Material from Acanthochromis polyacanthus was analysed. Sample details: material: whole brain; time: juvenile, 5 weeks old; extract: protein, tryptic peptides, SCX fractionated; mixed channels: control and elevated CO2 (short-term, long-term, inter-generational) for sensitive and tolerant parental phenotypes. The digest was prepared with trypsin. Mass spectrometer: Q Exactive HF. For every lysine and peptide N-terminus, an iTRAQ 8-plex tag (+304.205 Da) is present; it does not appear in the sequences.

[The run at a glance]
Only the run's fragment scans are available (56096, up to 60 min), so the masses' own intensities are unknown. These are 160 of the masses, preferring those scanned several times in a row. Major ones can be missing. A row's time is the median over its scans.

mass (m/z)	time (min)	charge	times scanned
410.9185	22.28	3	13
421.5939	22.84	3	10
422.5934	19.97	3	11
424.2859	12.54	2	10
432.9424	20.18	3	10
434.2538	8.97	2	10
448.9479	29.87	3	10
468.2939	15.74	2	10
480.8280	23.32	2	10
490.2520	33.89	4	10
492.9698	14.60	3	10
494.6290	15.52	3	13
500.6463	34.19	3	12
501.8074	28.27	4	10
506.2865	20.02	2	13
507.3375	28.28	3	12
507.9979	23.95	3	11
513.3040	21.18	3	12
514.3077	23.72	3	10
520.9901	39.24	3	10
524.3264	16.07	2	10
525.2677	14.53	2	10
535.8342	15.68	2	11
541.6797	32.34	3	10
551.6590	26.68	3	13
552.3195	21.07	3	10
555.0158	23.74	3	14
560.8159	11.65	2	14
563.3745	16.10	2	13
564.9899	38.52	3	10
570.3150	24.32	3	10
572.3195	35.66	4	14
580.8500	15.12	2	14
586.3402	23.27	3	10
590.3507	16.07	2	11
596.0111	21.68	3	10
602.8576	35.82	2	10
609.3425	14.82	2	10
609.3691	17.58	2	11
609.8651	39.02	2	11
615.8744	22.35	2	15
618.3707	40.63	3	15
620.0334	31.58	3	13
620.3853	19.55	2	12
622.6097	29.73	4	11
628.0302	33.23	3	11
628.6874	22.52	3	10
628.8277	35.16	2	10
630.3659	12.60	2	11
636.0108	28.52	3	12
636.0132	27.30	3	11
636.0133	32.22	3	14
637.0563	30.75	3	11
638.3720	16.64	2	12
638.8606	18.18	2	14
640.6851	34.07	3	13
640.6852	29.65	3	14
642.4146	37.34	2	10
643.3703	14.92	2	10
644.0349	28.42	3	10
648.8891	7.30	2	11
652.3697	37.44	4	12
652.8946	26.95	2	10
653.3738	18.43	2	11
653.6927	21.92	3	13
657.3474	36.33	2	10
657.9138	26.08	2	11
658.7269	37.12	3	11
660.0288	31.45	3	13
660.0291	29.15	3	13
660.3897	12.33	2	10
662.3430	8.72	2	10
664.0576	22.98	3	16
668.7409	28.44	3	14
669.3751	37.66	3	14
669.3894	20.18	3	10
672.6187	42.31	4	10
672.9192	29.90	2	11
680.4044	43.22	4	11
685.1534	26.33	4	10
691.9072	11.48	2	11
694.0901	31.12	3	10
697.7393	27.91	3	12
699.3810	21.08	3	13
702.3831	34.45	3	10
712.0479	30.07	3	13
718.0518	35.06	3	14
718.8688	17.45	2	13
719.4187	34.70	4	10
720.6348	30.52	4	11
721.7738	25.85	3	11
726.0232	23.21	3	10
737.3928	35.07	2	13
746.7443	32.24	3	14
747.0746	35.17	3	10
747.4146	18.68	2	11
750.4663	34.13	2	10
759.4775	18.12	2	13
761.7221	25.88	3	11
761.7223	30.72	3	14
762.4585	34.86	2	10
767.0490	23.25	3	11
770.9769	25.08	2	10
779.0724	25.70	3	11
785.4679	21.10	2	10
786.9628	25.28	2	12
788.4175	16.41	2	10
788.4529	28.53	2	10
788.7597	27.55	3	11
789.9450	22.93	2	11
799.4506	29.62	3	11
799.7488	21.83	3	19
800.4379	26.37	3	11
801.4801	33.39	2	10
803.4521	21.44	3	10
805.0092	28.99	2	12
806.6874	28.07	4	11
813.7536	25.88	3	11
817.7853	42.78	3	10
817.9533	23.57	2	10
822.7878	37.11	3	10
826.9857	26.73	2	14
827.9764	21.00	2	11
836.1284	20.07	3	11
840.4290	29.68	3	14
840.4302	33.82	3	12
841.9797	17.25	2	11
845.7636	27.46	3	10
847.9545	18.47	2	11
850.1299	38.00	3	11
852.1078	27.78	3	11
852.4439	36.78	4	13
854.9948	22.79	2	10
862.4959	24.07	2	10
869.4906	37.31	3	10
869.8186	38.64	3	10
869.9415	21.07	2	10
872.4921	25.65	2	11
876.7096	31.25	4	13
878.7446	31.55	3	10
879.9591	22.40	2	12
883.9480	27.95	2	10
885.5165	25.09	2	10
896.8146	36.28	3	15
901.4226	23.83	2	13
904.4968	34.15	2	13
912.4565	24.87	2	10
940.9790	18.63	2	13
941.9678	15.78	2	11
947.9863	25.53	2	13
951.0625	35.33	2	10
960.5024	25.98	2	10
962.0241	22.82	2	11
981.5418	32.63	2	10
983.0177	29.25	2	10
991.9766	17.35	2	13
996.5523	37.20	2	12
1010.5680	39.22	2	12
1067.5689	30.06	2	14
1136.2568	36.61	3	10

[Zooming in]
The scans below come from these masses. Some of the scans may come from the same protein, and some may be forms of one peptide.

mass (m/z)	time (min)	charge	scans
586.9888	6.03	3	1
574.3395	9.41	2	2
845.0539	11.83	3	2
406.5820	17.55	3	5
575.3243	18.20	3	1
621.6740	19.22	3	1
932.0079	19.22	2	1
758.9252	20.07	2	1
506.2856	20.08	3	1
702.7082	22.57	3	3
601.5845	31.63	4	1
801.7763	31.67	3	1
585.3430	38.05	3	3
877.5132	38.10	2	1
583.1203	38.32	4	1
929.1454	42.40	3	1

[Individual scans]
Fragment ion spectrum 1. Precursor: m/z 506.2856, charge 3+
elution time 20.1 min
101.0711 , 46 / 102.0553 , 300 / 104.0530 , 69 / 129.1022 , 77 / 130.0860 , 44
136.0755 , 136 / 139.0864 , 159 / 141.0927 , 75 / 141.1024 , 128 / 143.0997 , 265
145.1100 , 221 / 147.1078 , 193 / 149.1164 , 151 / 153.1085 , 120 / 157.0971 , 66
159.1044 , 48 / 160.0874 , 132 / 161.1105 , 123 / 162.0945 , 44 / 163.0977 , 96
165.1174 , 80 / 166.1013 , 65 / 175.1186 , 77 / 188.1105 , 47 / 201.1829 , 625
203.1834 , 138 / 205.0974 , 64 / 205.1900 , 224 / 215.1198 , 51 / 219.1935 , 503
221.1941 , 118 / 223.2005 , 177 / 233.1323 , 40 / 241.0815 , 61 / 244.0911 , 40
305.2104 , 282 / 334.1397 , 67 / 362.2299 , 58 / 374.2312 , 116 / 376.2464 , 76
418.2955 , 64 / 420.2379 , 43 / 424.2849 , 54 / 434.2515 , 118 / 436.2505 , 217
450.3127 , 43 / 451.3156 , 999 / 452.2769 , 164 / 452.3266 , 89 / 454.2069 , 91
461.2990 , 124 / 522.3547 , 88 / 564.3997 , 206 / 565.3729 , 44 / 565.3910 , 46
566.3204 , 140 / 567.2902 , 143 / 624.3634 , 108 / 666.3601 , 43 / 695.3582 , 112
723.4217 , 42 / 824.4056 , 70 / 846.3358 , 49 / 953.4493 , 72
Call: FNEEELK - near certain, 99%
Source protein: Calpastatin (A0A3Q1FYT7)
Matched peaks: 451.3156 (y1) | 564.3997 (y2) | 452.2769 (b1) | 566.3204 (b2) | 695.3582 (b3) | 824.4056 (b4) | 953.4493 (b5) | 424.2849 (a1) | 102.0553 (immonium E) | 305.2104 (tag ion)

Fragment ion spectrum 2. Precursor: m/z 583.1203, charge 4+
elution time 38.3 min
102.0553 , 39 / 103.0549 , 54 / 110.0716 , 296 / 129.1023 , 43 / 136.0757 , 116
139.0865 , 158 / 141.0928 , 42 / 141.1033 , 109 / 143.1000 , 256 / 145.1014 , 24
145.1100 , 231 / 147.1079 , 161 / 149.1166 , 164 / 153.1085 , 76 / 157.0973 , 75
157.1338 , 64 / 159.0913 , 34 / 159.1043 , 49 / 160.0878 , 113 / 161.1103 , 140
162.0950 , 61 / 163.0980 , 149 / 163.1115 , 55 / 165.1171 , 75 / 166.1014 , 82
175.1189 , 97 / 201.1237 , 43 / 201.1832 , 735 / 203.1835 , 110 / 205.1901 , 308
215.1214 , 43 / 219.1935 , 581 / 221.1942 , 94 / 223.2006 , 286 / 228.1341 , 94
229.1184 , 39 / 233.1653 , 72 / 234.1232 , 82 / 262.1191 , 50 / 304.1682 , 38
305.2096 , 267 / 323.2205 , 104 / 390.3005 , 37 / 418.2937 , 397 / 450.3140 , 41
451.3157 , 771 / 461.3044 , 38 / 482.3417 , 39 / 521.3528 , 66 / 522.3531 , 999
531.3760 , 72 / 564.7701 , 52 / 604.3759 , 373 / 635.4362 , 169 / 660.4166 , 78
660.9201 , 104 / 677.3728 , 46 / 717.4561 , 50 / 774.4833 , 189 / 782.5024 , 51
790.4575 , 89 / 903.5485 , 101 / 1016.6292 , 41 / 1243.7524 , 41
Call: ILKEDILNFLAK - near certain, 99%
Source protein: Dihydrolipoamide acetyltransferase component of pyruvate dehydrogenase complex (A0A3Q1F9B3)
Matched peaks: 451.3157 (y1) | 522.3531 (y2) | 635.4362 (y3) | 782.5024 (y4) | 418.2937 (b1) | 531.3760 (b2) | 482.3417 (b3++) | 604.3759 (b5++) | 660.9201 (b6++) | 717.4561 (b7++) | 774.4833 (b8++) | 390.3005 (a1) | 677.3728 (int. KED) | 790.4575 (int. LKED) | 102.0553 (immonium E) | 305.2096 (tag ion)

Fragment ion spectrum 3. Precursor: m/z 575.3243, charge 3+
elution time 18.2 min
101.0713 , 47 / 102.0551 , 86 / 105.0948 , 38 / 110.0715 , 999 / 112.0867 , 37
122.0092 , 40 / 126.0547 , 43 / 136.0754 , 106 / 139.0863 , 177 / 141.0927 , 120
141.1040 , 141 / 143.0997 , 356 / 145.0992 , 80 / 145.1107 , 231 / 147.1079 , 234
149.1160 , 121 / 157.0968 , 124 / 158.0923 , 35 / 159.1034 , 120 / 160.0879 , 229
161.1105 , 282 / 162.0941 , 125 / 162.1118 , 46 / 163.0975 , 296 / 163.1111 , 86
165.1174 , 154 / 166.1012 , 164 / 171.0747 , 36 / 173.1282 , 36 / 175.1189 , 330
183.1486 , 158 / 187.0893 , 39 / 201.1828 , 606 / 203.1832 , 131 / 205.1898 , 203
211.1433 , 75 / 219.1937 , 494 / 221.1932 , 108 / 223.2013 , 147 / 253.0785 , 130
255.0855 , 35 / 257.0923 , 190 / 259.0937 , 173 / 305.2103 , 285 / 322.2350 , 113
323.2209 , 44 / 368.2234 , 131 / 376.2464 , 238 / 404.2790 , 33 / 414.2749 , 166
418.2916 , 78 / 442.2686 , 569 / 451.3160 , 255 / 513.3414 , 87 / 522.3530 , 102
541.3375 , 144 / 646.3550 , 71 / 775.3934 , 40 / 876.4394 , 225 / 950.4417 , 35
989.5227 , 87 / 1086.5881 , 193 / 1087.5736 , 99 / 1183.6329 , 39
Call: HVPPLTEEQLTR - near certain, 99%
Source protein: CTD small phosphatase like 2 (A0A3Q1FNH8)
Matched peaks: 175.1189 (y1) | 646.3550 (y5) | 775.3934 (y6) | 876.4394 (y7) | 989.5227 (y8) | 1086.5881 (y9) | 1183.6329 (y10) | 442.2686 (b1) | 541.3375 (b2) | 368.2234 (b4++) | 158.0923 (y1-NH3) | 414.2749 (a1) | 513.3414 (a2) | 101.0713 (immonium Q) | 102.0551 (immonium E) | 110.0715 (immonium H) | 112.0867 (immonium R-NH3) | 305.2103 (tag ion)

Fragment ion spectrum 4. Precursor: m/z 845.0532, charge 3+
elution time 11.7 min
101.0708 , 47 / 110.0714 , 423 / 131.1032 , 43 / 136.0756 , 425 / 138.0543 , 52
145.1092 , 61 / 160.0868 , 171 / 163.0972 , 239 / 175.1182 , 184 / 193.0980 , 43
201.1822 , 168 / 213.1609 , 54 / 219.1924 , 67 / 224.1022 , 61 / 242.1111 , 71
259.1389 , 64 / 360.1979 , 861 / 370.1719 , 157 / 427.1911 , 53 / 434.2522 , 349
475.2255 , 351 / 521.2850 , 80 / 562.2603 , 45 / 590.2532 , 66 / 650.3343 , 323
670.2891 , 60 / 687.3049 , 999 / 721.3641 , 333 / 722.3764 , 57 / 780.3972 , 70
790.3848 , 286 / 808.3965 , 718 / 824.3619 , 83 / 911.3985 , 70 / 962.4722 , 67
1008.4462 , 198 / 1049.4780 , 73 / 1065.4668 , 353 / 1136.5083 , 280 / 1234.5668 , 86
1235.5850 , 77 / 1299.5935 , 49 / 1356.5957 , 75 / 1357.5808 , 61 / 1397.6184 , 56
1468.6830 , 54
Call: ESEASPGSQGYAGPSHPDDGQR - near certain, 99%
Source protein: MTSS I-BAR domain containing 2 (A0A3Q1EVI0)
Matched peaks: 175.1182 (y1) | 360.1979 (y3) | 475.2255 (y4) | 590.2532 (y5) | 687.3049 (y6) | 824.3619 (y7) | 911.3985 (y8) | 1008.4462 (y9) | 1065.4668 (y10) | 1136.5083 (y11) | 1356.5957 (y13) | 434.2522 (b1) | 521.2850 (b2) | 650.3343 (b3) | 721.3641 (b4) | 808.3965 (b5) | 962.4722 (b7) | 1468.6830 (b12) | 790.3848 (b5-H2O) | 780.3972 (a5) | 224.1022 (int. SPG-H2O) | 242.1111 (int. SPG) | 370.1719 (int. PGSQ) | 427.1911 (int. PGSQG) | 101.0708 (immonium Q) | 110.0714 (immonium H) | 136.0756 (immonium Y)

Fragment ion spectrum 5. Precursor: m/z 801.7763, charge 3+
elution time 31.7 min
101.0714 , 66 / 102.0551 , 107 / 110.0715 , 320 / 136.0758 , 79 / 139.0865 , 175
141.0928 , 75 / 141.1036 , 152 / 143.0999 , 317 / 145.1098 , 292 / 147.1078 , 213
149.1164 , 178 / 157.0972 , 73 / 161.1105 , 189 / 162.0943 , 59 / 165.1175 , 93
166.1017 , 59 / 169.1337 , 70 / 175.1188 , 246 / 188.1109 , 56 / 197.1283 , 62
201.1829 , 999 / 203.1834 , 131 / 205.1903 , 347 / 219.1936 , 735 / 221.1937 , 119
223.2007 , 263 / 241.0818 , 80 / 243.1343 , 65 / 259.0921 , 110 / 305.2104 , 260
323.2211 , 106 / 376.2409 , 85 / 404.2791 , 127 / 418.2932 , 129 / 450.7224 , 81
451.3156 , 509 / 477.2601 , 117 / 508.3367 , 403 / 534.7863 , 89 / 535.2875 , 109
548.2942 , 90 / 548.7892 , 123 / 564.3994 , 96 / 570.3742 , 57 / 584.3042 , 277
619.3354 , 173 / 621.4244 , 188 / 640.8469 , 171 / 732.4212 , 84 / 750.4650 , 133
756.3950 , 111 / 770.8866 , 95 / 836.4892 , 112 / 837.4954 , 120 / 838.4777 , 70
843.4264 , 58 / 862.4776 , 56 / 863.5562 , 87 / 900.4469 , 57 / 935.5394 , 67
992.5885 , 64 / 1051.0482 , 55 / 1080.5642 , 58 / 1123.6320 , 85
Call: GDAAHSGPVALMELELGK - near certain, 99%
Source protein: COMM domain-containing protein 1 (A0A3Q1GP83)
Matched peaks: 451.3156 (y1) | 508.3367 (y2) | 621.4244 (y3) | 750.4650 (y4) | 863.5562 (y5) | 992.5885 (y6) | 1123.6320 (y7) | 477.2601 (b2) | 548.2942 (b3) | 619.3354 (b4) | 756.3950 (b5) | 843.4264 (b6) | 900.4469 (b7) | 450.7224 (b7++) | 548.7892 (b9++) | 584.3042 (b10++) | 640.8469 (b11++) | 770.8866 (b13++) | 102.0551 (immonium E) | 110.0715 (immonium H) | 305.2104 (tag ion)

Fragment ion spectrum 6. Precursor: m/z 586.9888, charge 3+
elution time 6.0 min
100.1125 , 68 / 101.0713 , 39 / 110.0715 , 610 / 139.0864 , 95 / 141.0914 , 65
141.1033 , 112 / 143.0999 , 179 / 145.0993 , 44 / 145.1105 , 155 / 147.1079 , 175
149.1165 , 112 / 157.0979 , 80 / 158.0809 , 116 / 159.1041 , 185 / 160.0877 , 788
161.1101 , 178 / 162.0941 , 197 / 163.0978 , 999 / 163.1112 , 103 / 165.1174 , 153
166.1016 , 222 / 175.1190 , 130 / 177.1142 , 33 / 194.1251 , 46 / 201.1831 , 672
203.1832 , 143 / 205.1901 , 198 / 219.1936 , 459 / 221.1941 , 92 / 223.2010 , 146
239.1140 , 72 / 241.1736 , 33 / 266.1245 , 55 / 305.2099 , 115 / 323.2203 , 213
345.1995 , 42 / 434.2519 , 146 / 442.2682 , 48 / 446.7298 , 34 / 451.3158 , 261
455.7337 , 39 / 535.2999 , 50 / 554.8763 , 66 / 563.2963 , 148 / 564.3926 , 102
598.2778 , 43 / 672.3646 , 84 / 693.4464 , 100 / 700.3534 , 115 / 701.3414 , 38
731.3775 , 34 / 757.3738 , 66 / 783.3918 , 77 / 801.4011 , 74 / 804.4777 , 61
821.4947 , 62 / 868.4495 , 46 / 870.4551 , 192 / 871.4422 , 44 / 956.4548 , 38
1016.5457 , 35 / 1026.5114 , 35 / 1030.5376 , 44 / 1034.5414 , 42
Call: EEHTHQEIK - near certain, 99%
Source protein: Dihydrolipoamide acetyltransferase component of pyruvate dehydrogenase complex (A0A3Q1F9B3)
Matched peaks: 451.3158 (y1) | 564.3926 (y2) | 693.4464 (y3) | 821.4947 (y4) | 434.2519 (b1) | 563.2963 (b2) | 700.3534 (b3) | 801.4011 (b4) | 598.2778 (b7++) | 804.4777 (y4-NH3) | 783.3918 (b4-H2O) | 535.2999 (a2) | 672.3646 (a3) | 101.0713 (immonium Q) | 110.0715 (immonium H) | 305.2099 (tag ion)

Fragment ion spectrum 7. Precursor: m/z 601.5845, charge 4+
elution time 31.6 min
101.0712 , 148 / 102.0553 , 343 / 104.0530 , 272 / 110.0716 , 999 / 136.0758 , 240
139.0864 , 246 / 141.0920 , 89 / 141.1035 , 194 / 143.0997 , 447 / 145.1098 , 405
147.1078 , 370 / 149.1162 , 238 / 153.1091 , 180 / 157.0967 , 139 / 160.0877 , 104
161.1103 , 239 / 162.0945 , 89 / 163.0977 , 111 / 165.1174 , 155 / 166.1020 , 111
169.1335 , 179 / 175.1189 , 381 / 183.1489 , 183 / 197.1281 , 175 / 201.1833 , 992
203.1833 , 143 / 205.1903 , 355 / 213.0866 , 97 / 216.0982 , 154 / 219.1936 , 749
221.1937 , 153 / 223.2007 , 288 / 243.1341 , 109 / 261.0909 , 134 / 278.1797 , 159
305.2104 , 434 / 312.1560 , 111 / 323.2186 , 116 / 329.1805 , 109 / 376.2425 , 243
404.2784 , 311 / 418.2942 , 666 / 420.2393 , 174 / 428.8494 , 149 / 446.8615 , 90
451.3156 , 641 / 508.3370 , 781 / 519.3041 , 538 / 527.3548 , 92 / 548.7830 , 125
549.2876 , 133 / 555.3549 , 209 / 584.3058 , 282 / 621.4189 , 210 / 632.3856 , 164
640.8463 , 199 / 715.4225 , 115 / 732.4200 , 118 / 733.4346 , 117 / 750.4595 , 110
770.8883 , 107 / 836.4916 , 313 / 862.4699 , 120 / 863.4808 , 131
Same neutral mass as scan 5, at another charge and at about the same time. Shared peaks include that scan's b9++, b10++, b11++, b13++, y1, y2, y3 and y4.
Call: GDAAHSGPVALMELELGK - very likely, 90%
Source protein: COMM domain-containing protein 1 (A0A3Q1GP83)
Matched peaks: 451.3156 (y1) | 508.3370 (y2) | 621.4189 (y3) | 750.4595 (y4) | 548.7830 (b9++) | 584.3058 (b10++) | 640.8463 (b11++) | 770.8883 (b13++) | 733.4346 (y4-NH3) | 102.0553 (immonium E) | 104.0530 (immonium M) | 110.0716 (immonium H) | 305.2104 (tag ion) | 549.2876 (b9++ isotope)

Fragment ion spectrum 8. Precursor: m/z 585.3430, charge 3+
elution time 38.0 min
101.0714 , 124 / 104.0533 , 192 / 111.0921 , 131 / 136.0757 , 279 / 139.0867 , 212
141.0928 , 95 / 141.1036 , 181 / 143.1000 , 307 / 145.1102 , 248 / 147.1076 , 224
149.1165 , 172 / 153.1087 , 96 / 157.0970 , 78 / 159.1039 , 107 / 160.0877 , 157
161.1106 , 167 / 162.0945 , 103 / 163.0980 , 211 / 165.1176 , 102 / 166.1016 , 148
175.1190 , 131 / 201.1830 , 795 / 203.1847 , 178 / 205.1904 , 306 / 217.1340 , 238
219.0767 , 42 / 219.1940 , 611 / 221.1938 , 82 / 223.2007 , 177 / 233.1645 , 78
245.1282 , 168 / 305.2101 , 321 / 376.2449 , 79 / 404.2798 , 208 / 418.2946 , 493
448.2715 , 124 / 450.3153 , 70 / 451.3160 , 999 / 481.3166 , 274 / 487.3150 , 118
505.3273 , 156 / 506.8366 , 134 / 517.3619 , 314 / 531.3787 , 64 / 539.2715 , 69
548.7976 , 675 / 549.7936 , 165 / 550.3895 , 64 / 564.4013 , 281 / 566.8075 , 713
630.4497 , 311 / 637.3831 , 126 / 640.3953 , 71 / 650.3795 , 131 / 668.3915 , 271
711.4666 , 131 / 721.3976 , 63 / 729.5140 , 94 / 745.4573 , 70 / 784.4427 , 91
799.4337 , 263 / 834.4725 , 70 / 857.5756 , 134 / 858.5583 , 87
Call: LSYMPFFIK - near certain, 99%
Source protein: Dihydrolipoamide acetyltransferase component of pyruvate dehydrogenase complex (A0A3Q1F9B3)
Matched peaks: 451.3160 (y1) | 564.4013 (y2) | 711.4666 (y3) | 418.2946 (b1) | 505.3273 (b2) | 668.3915 (b3) | 799.4337 (b4) | 487.3150 (b2-H2O) | 650.3795 (b3-H2O) | 640.3953 (a3) | 104.0533 (immonium M) | 136.0757 (immonium Y) | 305.2101 (tag ion)

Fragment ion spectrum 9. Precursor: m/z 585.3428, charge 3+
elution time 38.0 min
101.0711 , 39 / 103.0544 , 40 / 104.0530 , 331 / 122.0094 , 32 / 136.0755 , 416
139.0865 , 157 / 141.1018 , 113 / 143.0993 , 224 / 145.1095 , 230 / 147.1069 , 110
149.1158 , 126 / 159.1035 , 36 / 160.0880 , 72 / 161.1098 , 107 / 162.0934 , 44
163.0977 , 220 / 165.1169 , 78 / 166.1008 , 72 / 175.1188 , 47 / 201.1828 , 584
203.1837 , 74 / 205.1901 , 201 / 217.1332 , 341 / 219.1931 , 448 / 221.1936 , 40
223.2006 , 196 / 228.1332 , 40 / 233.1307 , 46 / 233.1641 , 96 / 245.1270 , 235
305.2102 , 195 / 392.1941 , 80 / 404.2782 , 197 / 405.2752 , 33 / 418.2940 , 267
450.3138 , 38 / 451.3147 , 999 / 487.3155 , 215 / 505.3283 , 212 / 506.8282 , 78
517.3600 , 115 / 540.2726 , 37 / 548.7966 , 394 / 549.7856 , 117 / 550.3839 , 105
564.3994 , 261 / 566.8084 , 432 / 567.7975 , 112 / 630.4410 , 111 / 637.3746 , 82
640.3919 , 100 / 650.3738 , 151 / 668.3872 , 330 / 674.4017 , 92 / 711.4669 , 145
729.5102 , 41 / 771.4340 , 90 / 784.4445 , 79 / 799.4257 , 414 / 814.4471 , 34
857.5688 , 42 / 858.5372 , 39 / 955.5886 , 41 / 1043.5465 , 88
Same precursor as scan 8 and at about the same time. Recurring here: that scan's b1, b2, b3, b4, y1, y2 and y3.
Call: LSYMPFFIK - near certain, 99%
Source protein: Dihydrolipoamide acetyltransferase component of pyruvate dehydrogenase complex (A0A3Q1F9B3)
Matched peaks: 451.3147 (y1) | 564.3994 (y2) | 711.4669 (y3) | 858.5372 (y4) | 955.5886 (y5) | 418.2940 (b1) | 505.3283 (b2) | 668.3872 (b3) | 799.4257 (b4) | 1043.5465 (b6) | 487.3155 (b2-H2O) | 650.3738 (b3-H2O) | 640.3919 (a3) | 771.4340 (a4) | 392.1941 (int. PFF) | 104.0530 (immonium M) | 136.0755 (immonium Y) | 305.2102 (tag ion)

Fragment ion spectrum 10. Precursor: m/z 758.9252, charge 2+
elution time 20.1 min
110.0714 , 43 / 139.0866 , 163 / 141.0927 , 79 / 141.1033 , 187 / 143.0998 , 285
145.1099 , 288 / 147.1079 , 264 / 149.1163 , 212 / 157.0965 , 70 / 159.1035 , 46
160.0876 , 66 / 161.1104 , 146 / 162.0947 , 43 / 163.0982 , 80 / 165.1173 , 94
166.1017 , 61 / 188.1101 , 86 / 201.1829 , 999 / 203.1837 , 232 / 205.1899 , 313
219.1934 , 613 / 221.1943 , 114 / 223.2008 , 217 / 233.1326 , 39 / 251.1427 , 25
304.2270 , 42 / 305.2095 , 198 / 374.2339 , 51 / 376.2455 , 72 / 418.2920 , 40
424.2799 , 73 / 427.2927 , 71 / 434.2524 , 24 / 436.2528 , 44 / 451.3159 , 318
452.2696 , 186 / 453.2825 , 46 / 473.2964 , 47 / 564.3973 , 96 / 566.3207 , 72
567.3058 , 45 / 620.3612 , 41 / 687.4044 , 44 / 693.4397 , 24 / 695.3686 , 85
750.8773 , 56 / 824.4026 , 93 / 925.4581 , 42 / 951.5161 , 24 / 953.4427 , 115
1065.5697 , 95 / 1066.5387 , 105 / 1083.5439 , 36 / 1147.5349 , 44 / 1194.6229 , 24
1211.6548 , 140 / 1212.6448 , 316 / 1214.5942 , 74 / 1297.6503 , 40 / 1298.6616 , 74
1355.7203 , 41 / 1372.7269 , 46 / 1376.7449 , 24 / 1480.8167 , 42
Same neutral mass as scan 1, at another charge and at about the same time. Recurring here: scan 1's b2, b3, b4, b5, y1 and y2.
Call: FNEEELK - very likely, 90%
Source protein: Calpastatin (A0A3Q1FYT7)
Matched peaks: 451.3159 (y1) | 564.3973 (y2) | 693.4397 (y3) | 951.5161 (y5) | 1065.5697 (y6) | 566.3207 (b2) | 695.3686 (b3) | 824.4026 (b4) | 953.4427 (b5) | 1066.5387 (b6) | 424.2799 (a1) | 305.2095 (tag ion)

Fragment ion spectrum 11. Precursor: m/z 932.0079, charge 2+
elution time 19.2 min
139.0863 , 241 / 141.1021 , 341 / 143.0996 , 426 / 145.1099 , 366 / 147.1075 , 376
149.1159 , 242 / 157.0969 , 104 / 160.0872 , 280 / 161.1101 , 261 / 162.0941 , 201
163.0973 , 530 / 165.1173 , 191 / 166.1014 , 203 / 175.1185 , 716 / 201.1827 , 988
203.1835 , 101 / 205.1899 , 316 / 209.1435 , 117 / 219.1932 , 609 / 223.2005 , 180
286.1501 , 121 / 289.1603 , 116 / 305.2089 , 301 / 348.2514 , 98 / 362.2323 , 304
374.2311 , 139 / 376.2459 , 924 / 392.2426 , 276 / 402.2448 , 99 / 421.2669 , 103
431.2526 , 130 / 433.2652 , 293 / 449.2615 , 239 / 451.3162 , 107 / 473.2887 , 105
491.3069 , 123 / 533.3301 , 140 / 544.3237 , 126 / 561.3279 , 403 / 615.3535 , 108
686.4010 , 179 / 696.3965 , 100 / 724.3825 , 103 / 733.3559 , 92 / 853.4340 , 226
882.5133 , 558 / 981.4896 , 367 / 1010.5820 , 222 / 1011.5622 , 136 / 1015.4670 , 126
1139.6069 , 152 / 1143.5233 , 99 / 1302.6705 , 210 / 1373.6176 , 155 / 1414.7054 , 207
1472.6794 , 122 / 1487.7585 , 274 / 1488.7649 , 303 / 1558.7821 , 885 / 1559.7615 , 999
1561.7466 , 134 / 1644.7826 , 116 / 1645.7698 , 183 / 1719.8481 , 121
Call: AGQYEQPVAAAAVQR - near certain, 99%
Source protein: MTSS I-BAR domain containing 2 (A0A3Q1EVI0)
Matched peaks: 175.1185 (y1) | 402.2448 (y3) | 473.2887 (y4) | 544.3237 (y5) | 615.3535 (y6) | 686.4010 (y7) | 882.5133 (y9) | 1010.5820 (y10) | 1139.6069 (y11) | 1302.6705 (y12) | 1487.7585 (y14) | 376.2459 (b1) | 433.2652 (b2) | 561.3279 (b3) | 724.3825 (b4) | 853.4340 (b5) | 981.4896 (b6) | 286.1501 (y2-NH3) | 348.2514 (a1) | 533.3301 (a3) | 696.3965 (a4) | 1488.7649 (y14 isotope)

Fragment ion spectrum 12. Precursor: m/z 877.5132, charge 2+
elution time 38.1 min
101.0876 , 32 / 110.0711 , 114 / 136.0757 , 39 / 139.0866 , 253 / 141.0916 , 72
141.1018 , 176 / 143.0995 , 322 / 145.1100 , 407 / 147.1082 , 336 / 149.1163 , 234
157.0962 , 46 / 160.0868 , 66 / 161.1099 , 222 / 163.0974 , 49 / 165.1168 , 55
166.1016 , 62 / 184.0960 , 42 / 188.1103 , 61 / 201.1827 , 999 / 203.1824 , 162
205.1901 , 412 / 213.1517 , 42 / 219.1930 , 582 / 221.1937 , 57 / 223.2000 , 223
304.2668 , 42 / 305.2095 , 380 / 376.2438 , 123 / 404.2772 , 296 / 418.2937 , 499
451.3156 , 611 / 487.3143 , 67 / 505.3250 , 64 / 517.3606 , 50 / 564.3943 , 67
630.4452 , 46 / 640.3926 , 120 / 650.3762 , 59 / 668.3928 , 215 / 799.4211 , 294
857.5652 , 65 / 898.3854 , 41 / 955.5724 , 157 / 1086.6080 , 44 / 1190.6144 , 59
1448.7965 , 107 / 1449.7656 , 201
The same neutral mass as scan 8, at another charge and at about the same time. Recurring here: scan 8's b1, b2, b3, b4, y1 and y2.
Call: LSYMPFFIK - near certain, 99%
Source protein: Dihydrolipoamide acetyltransferase component of pyruvate dehydrogenase complex (A0A3Q1F9B3)
Matched peaks: 451.3156 (y1) | 564.3943 (y2) | 418.2937 (b1) | 505.3250 (b2) | 668.3928 (b3) | 799.4211 (b4) | 1190.6144 (b7) | 487.3143 (b2-H2O) | 650.3762 (b3-H2O) | 640.3926 (a3) | 136.0757 (immonium Y) | 305.2095 (tag ion)

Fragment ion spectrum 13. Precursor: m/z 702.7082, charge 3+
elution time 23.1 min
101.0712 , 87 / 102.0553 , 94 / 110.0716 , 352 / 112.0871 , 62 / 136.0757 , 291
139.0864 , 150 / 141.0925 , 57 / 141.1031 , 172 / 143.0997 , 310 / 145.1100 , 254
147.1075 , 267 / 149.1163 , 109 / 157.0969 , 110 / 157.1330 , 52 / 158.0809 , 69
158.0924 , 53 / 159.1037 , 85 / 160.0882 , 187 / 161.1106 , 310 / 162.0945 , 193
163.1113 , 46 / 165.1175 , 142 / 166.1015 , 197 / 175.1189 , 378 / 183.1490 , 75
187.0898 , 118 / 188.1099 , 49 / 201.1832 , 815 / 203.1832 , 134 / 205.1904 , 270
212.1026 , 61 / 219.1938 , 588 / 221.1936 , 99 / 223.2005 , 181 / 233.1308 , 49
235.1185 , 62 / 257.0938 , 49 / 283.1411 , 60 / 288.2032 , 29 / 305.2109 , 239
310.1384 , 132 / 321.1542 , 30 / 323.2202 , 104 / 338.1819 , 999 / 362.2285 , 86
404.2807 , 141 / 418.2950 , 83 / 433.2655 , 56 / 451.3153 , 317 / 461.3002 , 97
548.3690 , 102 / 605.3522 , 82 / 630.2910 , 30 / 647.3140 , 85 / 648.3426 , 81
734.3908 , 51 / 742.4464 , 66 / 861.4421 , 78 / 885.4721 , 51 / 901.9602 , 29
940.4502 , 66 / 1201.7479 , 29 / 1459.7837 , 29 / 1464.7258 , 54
Call: GVLVGERDDTLPPDYR - very likely, 90%
Source protein: Calpastatin (A0A3Q1FYT7)
Matched peaks: 175.1189 (y1) | 338.1819 (y2) | 647.3140 (y5) | 861.4421 (y7) | 362.2285 (b1) | 461.3002 (b2) | 1459.7837 (b11) | 158.0924 (y1-NH3) | 321.1542 (y2-NH3) | 630.2910 (y5-NH3) | 310.1384 (int. PPD) | 102.0553 (immonium E) | 112.0871 (immonium R-NH3) | 136.0757 (immonium Y) | 305.2109 (tag ion)

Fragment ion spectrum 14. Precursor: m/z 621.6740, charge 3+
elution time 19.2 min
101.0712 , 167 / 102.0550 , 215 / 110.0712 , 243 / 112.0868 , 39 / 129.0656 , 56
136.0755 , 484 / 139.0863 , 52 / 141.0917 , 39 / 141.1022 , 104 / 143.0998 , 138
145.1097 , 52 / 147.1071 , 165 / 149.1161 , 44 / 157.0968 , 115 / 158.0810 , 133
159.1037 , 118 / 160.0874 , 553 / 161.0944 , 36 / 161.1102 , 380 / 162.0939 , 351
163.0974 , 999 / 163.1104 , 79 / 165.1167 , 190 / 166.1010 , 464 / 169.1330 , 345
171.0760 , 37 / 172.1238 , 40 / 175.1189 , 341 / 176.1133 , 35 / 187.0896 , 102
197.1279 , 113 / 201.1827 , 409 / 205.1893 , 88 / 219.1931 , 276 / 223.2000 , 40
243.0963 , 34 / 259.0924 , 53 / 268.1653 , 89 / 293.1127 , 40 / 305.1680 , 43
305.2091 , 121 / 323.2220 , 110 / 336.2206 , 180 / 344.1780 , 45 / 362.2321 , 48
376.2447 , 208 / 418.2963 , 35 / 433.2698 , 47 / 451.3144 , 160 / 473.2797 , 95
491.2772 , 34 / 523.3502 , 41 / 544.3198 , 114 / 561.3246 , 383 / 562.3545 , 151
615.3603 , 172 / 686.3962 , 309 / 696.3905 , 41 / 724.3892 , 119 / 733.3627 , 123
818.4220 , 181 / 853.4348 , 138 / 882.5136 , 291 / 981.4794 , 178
Same neutral mass as scan 11, at another charge and at about the same time. Recurring here: that scan's b5, b6, y1, y4, y5, y6, y7 and y9.
Call: AGQYEQPVAAAAVQR - near certain, 99%
Source protein: MTSS I-BAR domain containing 2 (A0A3Q1EVI0)
Matched peaks: 175.1189 (y1) | 473.2797 (y4) | 544.3198 (y5) | 615.3603 (y6) | 686.3962 (y7) | 882.5136 (y9) | 376.2447 (b1) | 433.2698 (b2) | 561.3246 (b3) | 724.3892 (b4) | 853.4348 (b5) | 981.4794 (b6) | 268.1653 (int. PVA) | 101.0712 (immonium Q) | 102.0550 (immonium E) | 112.0868 (immonium R-NH3) | 136.0755 (immonium Y) | 305.2091 (tag ion)

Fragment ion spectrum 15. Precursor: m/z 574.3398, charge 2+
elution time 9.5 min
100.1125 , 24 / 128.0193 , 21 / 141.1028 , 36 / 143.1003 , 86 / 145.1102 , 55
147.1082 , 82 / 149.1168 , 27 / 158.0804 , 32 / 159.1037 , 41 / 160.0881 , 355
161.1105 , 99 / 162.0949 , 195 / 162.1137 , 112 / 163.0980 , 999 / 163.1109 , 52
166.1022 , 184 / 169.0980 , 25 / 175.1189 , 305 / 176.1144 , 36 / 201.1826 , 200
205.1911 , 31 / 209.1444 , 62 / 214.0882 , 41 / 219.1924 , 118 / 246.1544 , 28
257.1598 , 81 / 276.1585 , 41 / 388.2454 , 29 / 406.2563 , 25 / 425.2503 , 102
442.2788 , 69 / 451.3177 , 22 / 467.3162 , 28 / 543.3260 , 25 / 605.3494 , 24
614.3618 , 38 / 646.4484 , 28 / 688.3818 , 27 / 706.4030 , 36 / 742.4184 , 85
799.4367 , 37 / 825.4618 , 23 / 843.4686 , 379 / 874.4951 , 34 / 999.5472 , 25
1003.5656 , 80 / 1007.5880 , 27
Call: TQATPAVR - near certain, 99%
Source protein: Dihydrolipoamide acetyltransferase component of pyruvate dehydrogenase complex (A0A3Q1F9B3)
Matched peaks: 175.1189 (y1) | 442.2788 (y4) | 543.3260 (y5) | 614.3618 (y6) | 742.4184 (y7) | 406.2563 (b1) | 605.3494 (b3) | 706.4030 (b4) | 874.4951 (b6) | 257.1598 (y2-NH3) | 425.2503 (y4-NH3) | 688.3818 (b4-H2O)

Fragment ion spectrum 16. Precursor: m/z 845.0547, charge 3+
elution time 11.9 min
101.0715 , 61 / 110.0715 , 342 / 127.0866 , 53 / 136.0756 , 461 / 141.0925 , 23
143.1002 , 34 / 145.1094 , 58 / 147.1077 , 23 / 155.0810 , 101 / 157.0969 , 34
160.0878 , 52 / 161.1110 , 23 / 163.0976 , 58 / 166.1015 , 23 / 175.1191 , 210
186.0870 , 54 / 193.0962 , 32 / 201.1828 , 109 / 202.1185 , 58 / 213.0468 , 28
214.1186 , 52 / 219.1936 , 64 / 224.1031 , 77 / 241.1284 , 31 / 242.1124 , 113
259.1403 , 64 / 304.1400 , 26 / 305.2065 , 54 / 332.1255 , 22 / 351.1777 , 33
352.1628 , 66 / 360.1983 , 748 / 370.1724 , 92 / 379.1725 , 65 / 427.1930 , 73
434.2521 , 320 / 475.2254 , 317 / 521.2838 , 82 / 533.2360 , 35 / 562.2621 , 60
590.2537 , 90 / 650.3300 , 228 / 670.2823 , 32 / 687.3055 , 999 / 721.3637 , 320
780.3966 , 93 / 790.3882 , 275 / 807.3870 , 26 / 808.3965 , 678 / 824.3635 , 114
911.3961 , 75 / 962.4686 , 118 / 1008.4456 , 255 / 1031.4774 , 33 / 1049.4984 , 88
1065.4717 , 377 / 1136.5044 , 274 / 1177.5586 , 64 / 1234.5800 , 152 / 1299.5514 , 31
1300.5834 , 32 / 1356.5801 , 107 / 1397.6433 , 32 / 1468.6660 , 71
Same precursor as scan 4 and at about the same time. The peaks in common include scan 4's y5, y6, y7, y8, y9, y10, y11 and y13.
Call: ESEASPGSQGYAGPSHPDDGQR - near certain, 99%
Source protein: MTSS I-BAR domain containing 2 (A0A3Q1EVI0)
Matched peaks: 175.1191 (y1) | 360.1983 (y3) | 475.2254 (y4) | 590.2537 (y5) | 687.3055 (y6) | 824.3635 (y7) | 911.3961 (y8) | 1008.4456 (y9) | 1065.4717 (y10) | 533.2360 (y10++) | 1136.5044 (y11) | 1299.5514 (y12) | 1356.5801 (y13) | 434.2521 (b1) | 521.2838 (b2) | 650.3300 (b3) | 721.3637 (b4) | 808.3965 (b5) | 962.4686 (b7) | 1049.4984 (b8) | 1177.5586 (b9) | 1234.5800 (b10) | 1397.6433 (b11) | 1468.6660 (b12) | 670.2823 (y6-NH3) | 790.3882 (b5-H2O) | 1031.4774 (b8-H2O) | 780.3966 (a5) | 127.0866 (int. PG-CO) | 155.0810 (int. PG) | 186.0870 (int. QG) | 224.1031 (int. SPG-H2O) | 242.1124 (int. SPG) | 370.1724 (int. PGSQ) | 379.1725 (int. GPSH) | 427.1930 (int. PGSQG) | 101.0715 (immonium Q) | 110.0715 (immonium H) | 136.0756 (immonium Y)

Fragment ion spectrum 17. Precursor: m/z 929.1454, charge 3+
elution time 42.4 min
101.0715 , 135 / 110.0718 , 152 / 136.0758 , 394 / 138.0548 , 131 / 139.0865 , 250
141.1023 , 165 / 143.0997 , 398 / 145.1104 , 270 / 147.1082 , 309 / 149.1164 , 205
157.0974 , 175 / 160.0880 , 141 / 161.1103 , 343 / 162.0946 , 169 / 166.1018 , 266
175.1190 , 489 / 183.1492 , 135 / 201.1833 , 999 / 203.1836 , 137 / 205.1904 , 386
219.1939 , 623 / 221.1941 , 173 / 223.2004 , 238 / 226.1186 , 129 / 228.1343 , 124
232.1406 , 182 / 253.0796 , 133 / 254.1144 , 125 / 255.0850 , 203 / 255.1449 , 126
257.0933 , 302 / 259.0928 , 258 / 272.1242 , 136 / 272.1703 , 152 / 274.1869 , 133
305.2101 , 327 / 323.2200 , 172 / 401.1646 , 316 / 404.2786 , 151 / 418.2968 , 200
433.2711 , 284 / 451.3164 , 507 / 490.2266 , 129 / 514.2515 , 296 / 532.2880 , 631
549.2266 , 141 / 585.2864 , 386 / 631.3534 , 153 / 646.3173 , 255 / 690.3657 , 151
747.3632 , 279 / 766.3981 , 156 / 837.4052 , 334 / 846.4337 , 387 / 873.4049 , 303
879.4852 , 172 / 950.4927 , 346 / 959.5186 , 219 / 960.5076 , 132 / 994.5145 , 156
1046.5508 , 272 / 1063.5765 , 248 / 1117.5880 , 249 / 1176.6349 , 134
Call: none found
Several fragments fit a peptide of similar m/z: QAADM[+15.9949]ILLDDNFASIVTGVEEGR/3 at m/z 928.80, with 175.1190 (y1) | 232.1406 (y2) | 490.2266 (y4) | 646.3173 (y6) | 747.3632 (y7) | 837.4052 (b5) | 846.4337 (y8) | 950.4927 (b6) | 959.5186 (y9) | 1046.5508 (y10) | 1063.5765 (b7) | 1117.5880 (y11)

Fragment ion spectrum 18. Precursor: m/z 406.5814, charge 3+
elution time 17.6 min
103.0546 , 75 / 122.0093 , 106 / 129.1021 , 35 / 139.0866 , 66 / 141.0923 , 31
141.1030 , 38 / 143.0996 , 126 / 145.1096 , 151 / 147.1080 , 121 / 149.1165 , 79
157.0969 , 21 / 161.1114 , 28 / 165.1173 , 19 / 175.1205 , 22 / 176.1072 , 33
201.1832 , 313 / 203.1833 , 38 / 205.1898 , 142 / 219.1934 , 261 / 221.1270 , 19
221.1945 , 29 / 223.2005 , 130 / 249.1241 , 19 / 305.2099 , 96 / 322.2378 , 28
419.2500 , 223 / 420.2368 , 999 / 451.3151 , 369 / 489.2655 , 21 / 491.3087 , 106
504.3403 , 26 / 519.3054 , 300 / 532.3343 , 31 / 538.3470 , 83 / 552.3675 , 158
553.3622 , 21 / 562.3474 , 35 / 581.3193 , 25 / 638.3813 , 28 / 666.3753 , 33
Call: none found

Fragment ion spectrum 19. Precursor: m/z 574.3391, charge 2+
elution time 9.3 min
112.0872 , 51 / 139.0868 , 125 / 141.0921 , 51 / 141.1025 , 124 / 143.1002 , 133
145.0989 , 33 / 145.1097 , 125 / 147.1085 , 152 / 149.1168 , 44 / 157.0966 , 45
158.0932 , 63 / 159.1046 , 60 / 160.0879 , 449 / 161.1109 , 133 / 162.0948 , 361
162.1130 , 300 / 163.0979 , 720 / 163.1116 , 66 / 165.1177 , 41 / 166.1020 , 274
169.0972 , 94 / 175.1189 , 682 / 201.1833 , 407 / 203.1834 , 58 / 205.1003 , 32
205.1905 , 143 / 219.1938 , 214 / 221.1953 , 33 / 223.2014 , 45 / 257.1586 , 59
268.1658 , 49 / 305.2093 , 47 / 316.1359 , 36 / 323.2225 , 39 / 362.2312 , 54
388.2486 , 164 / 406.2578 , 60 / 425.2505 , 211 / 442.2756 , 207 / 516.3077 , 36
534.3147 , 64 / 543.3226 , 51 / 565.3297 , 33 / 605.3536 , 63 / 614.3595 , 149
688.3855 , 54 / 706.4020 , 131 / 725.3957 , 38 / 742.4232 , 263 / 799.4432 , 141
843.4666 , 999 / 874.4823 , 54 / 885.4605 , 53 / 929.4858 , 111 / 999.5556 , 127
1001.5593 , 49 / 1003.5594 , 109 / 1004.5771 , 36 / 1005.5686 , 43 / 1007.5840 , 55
The same precursor as scan 15 and at about the same time. The peaks in common include that scan's b3, b4, b6, y1, y4, y5, y6 and y7.
Call: TQATPAVR - near certain, 99%
Source protein: Dihydrolipoamide acetyltransferase component of pyruvate dehydrogenase complex (A0A3Q1F9B3)
Matched peaks: 175.1189 (y1) | 442.2756 (y4) | 543.3226 (y5) | 614.3595 (y6) | 742.4232 (y7) | 406.2578 (b1) | 534.3147 (b2) | 605.3536 (b3) | 706.4020 (b4) | 874.4823 (b6) | 158.0932 (y1-NH3) | 257.1586 (y2-NH3) | 425.2505 (y4-NH3) | 725.3957 (y7-NH3) | 516.3077 (b2-H2O) | 688.3855 (b4-H2O) | 565.3297 (precursor-H2O++) | 268.1658 (int. PAV) | 112.0872 (immonium R-NH3) | 305.2093 (tag ion)

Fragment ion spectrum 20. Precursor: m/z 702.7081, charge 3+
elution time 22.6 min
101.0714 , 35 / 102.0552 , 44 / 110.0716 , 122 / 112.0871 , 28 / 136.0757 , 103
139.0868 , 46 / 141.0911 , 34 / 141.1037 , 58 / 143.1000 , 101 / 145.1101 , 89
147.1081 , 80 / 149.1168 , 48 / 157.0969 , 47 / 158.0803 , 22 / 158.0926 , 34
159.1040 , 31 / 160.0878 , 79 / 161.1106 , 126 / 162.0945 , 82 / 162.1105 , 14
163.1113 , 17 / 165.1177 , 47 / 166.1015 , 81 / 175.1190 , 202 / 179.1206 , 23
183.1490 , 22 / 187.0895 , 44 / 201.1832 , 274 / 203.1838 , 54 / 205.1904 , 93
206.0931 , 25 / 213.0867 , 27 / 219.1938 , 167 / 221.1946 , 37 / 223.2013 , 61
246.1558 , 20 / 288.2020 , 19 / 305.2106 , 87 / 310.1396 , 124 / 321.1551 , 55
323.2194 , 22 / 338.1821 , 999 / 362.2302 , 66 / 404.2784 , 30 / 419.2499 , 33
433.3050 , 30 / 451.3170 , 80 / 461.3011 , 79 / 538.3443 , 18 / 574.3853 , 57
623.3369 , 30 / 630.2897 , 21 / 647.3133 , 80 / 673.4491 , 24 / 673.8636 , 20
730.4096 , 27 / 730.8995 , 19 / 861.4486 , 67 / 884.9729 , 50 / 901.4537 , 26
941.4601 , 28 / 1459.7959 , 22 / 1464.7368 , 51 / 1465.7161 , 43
The same precursor as scan 13. Shared peaks include that scan's b1, b2, b11, y1, y2, y5 and y7.
Call: GVLVGERDDTLPPDYR - near certain, 99%
Source protein: Calpastatin (A0A3Q1FYT7)
Matched peaks: 175.1190 (y1) | 338.1821 (y2) | 647.3133 (y5) | 861.4486 (y7) | 362.2302 (b1) | 461.3011 (b2) | 574.3853 (b3) | 673.4491 (b4) | 623.3369 (b9++) | 673.8636 (b10++) | 1459.7959 (b11) | 730.4096 (b11++) | 884.9729 (b14++) | 158.0926 (y1-NH3) | 321.1551 (y2-NH3) | 630.2897 (y5-NH3) | 433.3050 (a2) | 157.0969 (int. VG) | 213.0867 (int. PD) | 310.1396 (int. PPD) | 102.0552 (immonium E) | 112.0871 (immonium R-NH3) | 136.0757 (immonium Y) | 305.2106 (tag ion)

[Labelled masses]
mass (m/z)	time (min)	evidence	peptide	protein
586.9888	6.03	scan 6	EEHTHQEIK	Dihydrolipoamide acetyltransferase component of pyruvate dehydrogenase complex (A0A3Q1F9B3)
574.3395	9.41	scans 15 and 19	TQATPAVR	Dihydrolipoamide acetyltransferase component of pyruvate dehydrogenase complex (A0A3Q1F9B3)
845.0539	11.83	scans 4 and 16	ESEASPGSQGYAGPSHPDDGQR	MTSS I-BAR domain containing 2 (A0A3Q1EVI0)
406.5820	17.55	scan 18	not assigned	-
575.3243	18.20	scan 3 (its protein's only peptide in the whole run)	HVPPLTEEQLTR	CTD small phosphatase like 2 (A0A3Q1FNH8) (rests on one peptide)
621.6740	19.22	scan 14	AGQYEQPVAAAAVQR	MTSS I-BAR domain containing 2 (A0A3Q1EVI0)
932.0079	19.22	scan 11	AGQYEQPVAAAAVQR	MTSS I-BAR domain containing 2 (A0A3Q1EVI0)
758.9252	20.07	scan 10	FNEEELK	Calpastatin (A0A3Q1FYT7)
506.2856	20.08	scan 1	FNEEELK	Calpastatin (A0A3Q1FYT7)
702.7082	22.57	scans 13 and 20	GVLVGERDDTLPPDYR	Calpastatin (A0A3Q1FYT7)
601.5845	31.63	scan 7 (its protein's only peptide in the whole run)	GDAAHSGPVALMELELGK	COMM domain-containing protein 1 (A0A3Q1GP83) (rests on one peptide)
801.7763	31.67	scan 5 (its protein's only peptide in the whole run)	GDAAHSGPVALMELELGK	COMM domain-containing protein 1 (A0A3Q1GP83) (rests on one peptide)
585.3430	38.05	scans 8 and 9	LSYMPFFIK	Dihydrolipoamide acetyltransferase component of pyruvate dehydrogenase complex (A0A3Q1F9B3)
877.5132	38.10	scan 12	LSYMPFFIK	Dihydrolipoamide acetyltransferase component of pyruvate dehydrogenase complex (A0A3Q1F9B3)
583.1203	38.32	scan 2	ILKEDILNFLAK	Dihydrolipoamide acetyltransferase component of pyruvate dehydrogenase complex (A0A3Q1F9B3)
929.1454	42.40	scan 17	not assigned	-

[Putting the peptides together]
- Scans 1, 10, 13 and 20: 2 peptides of Calpastatin (A0A3Q1FYT7). These scans cover residues 41-63 of its 274 residues.
- Scans 2, 6, 8, 9, 12, 15 and 19: 4 peptides of Dihydrolipoamide acetyltransferase component of pyruvate dehydrogenase complex (A0A3Q1F9B3). These scans cover residues 162-170, 174-181, 203-214 and 319-327 of its 496 residues.
- Scans 4, 11, 14 and 16: 2 peptides of MTSS I-BAR domain containing 2 (A0A3Q1EVI0). These scans cover residues 385-399 and 409-430 of its 786 residues.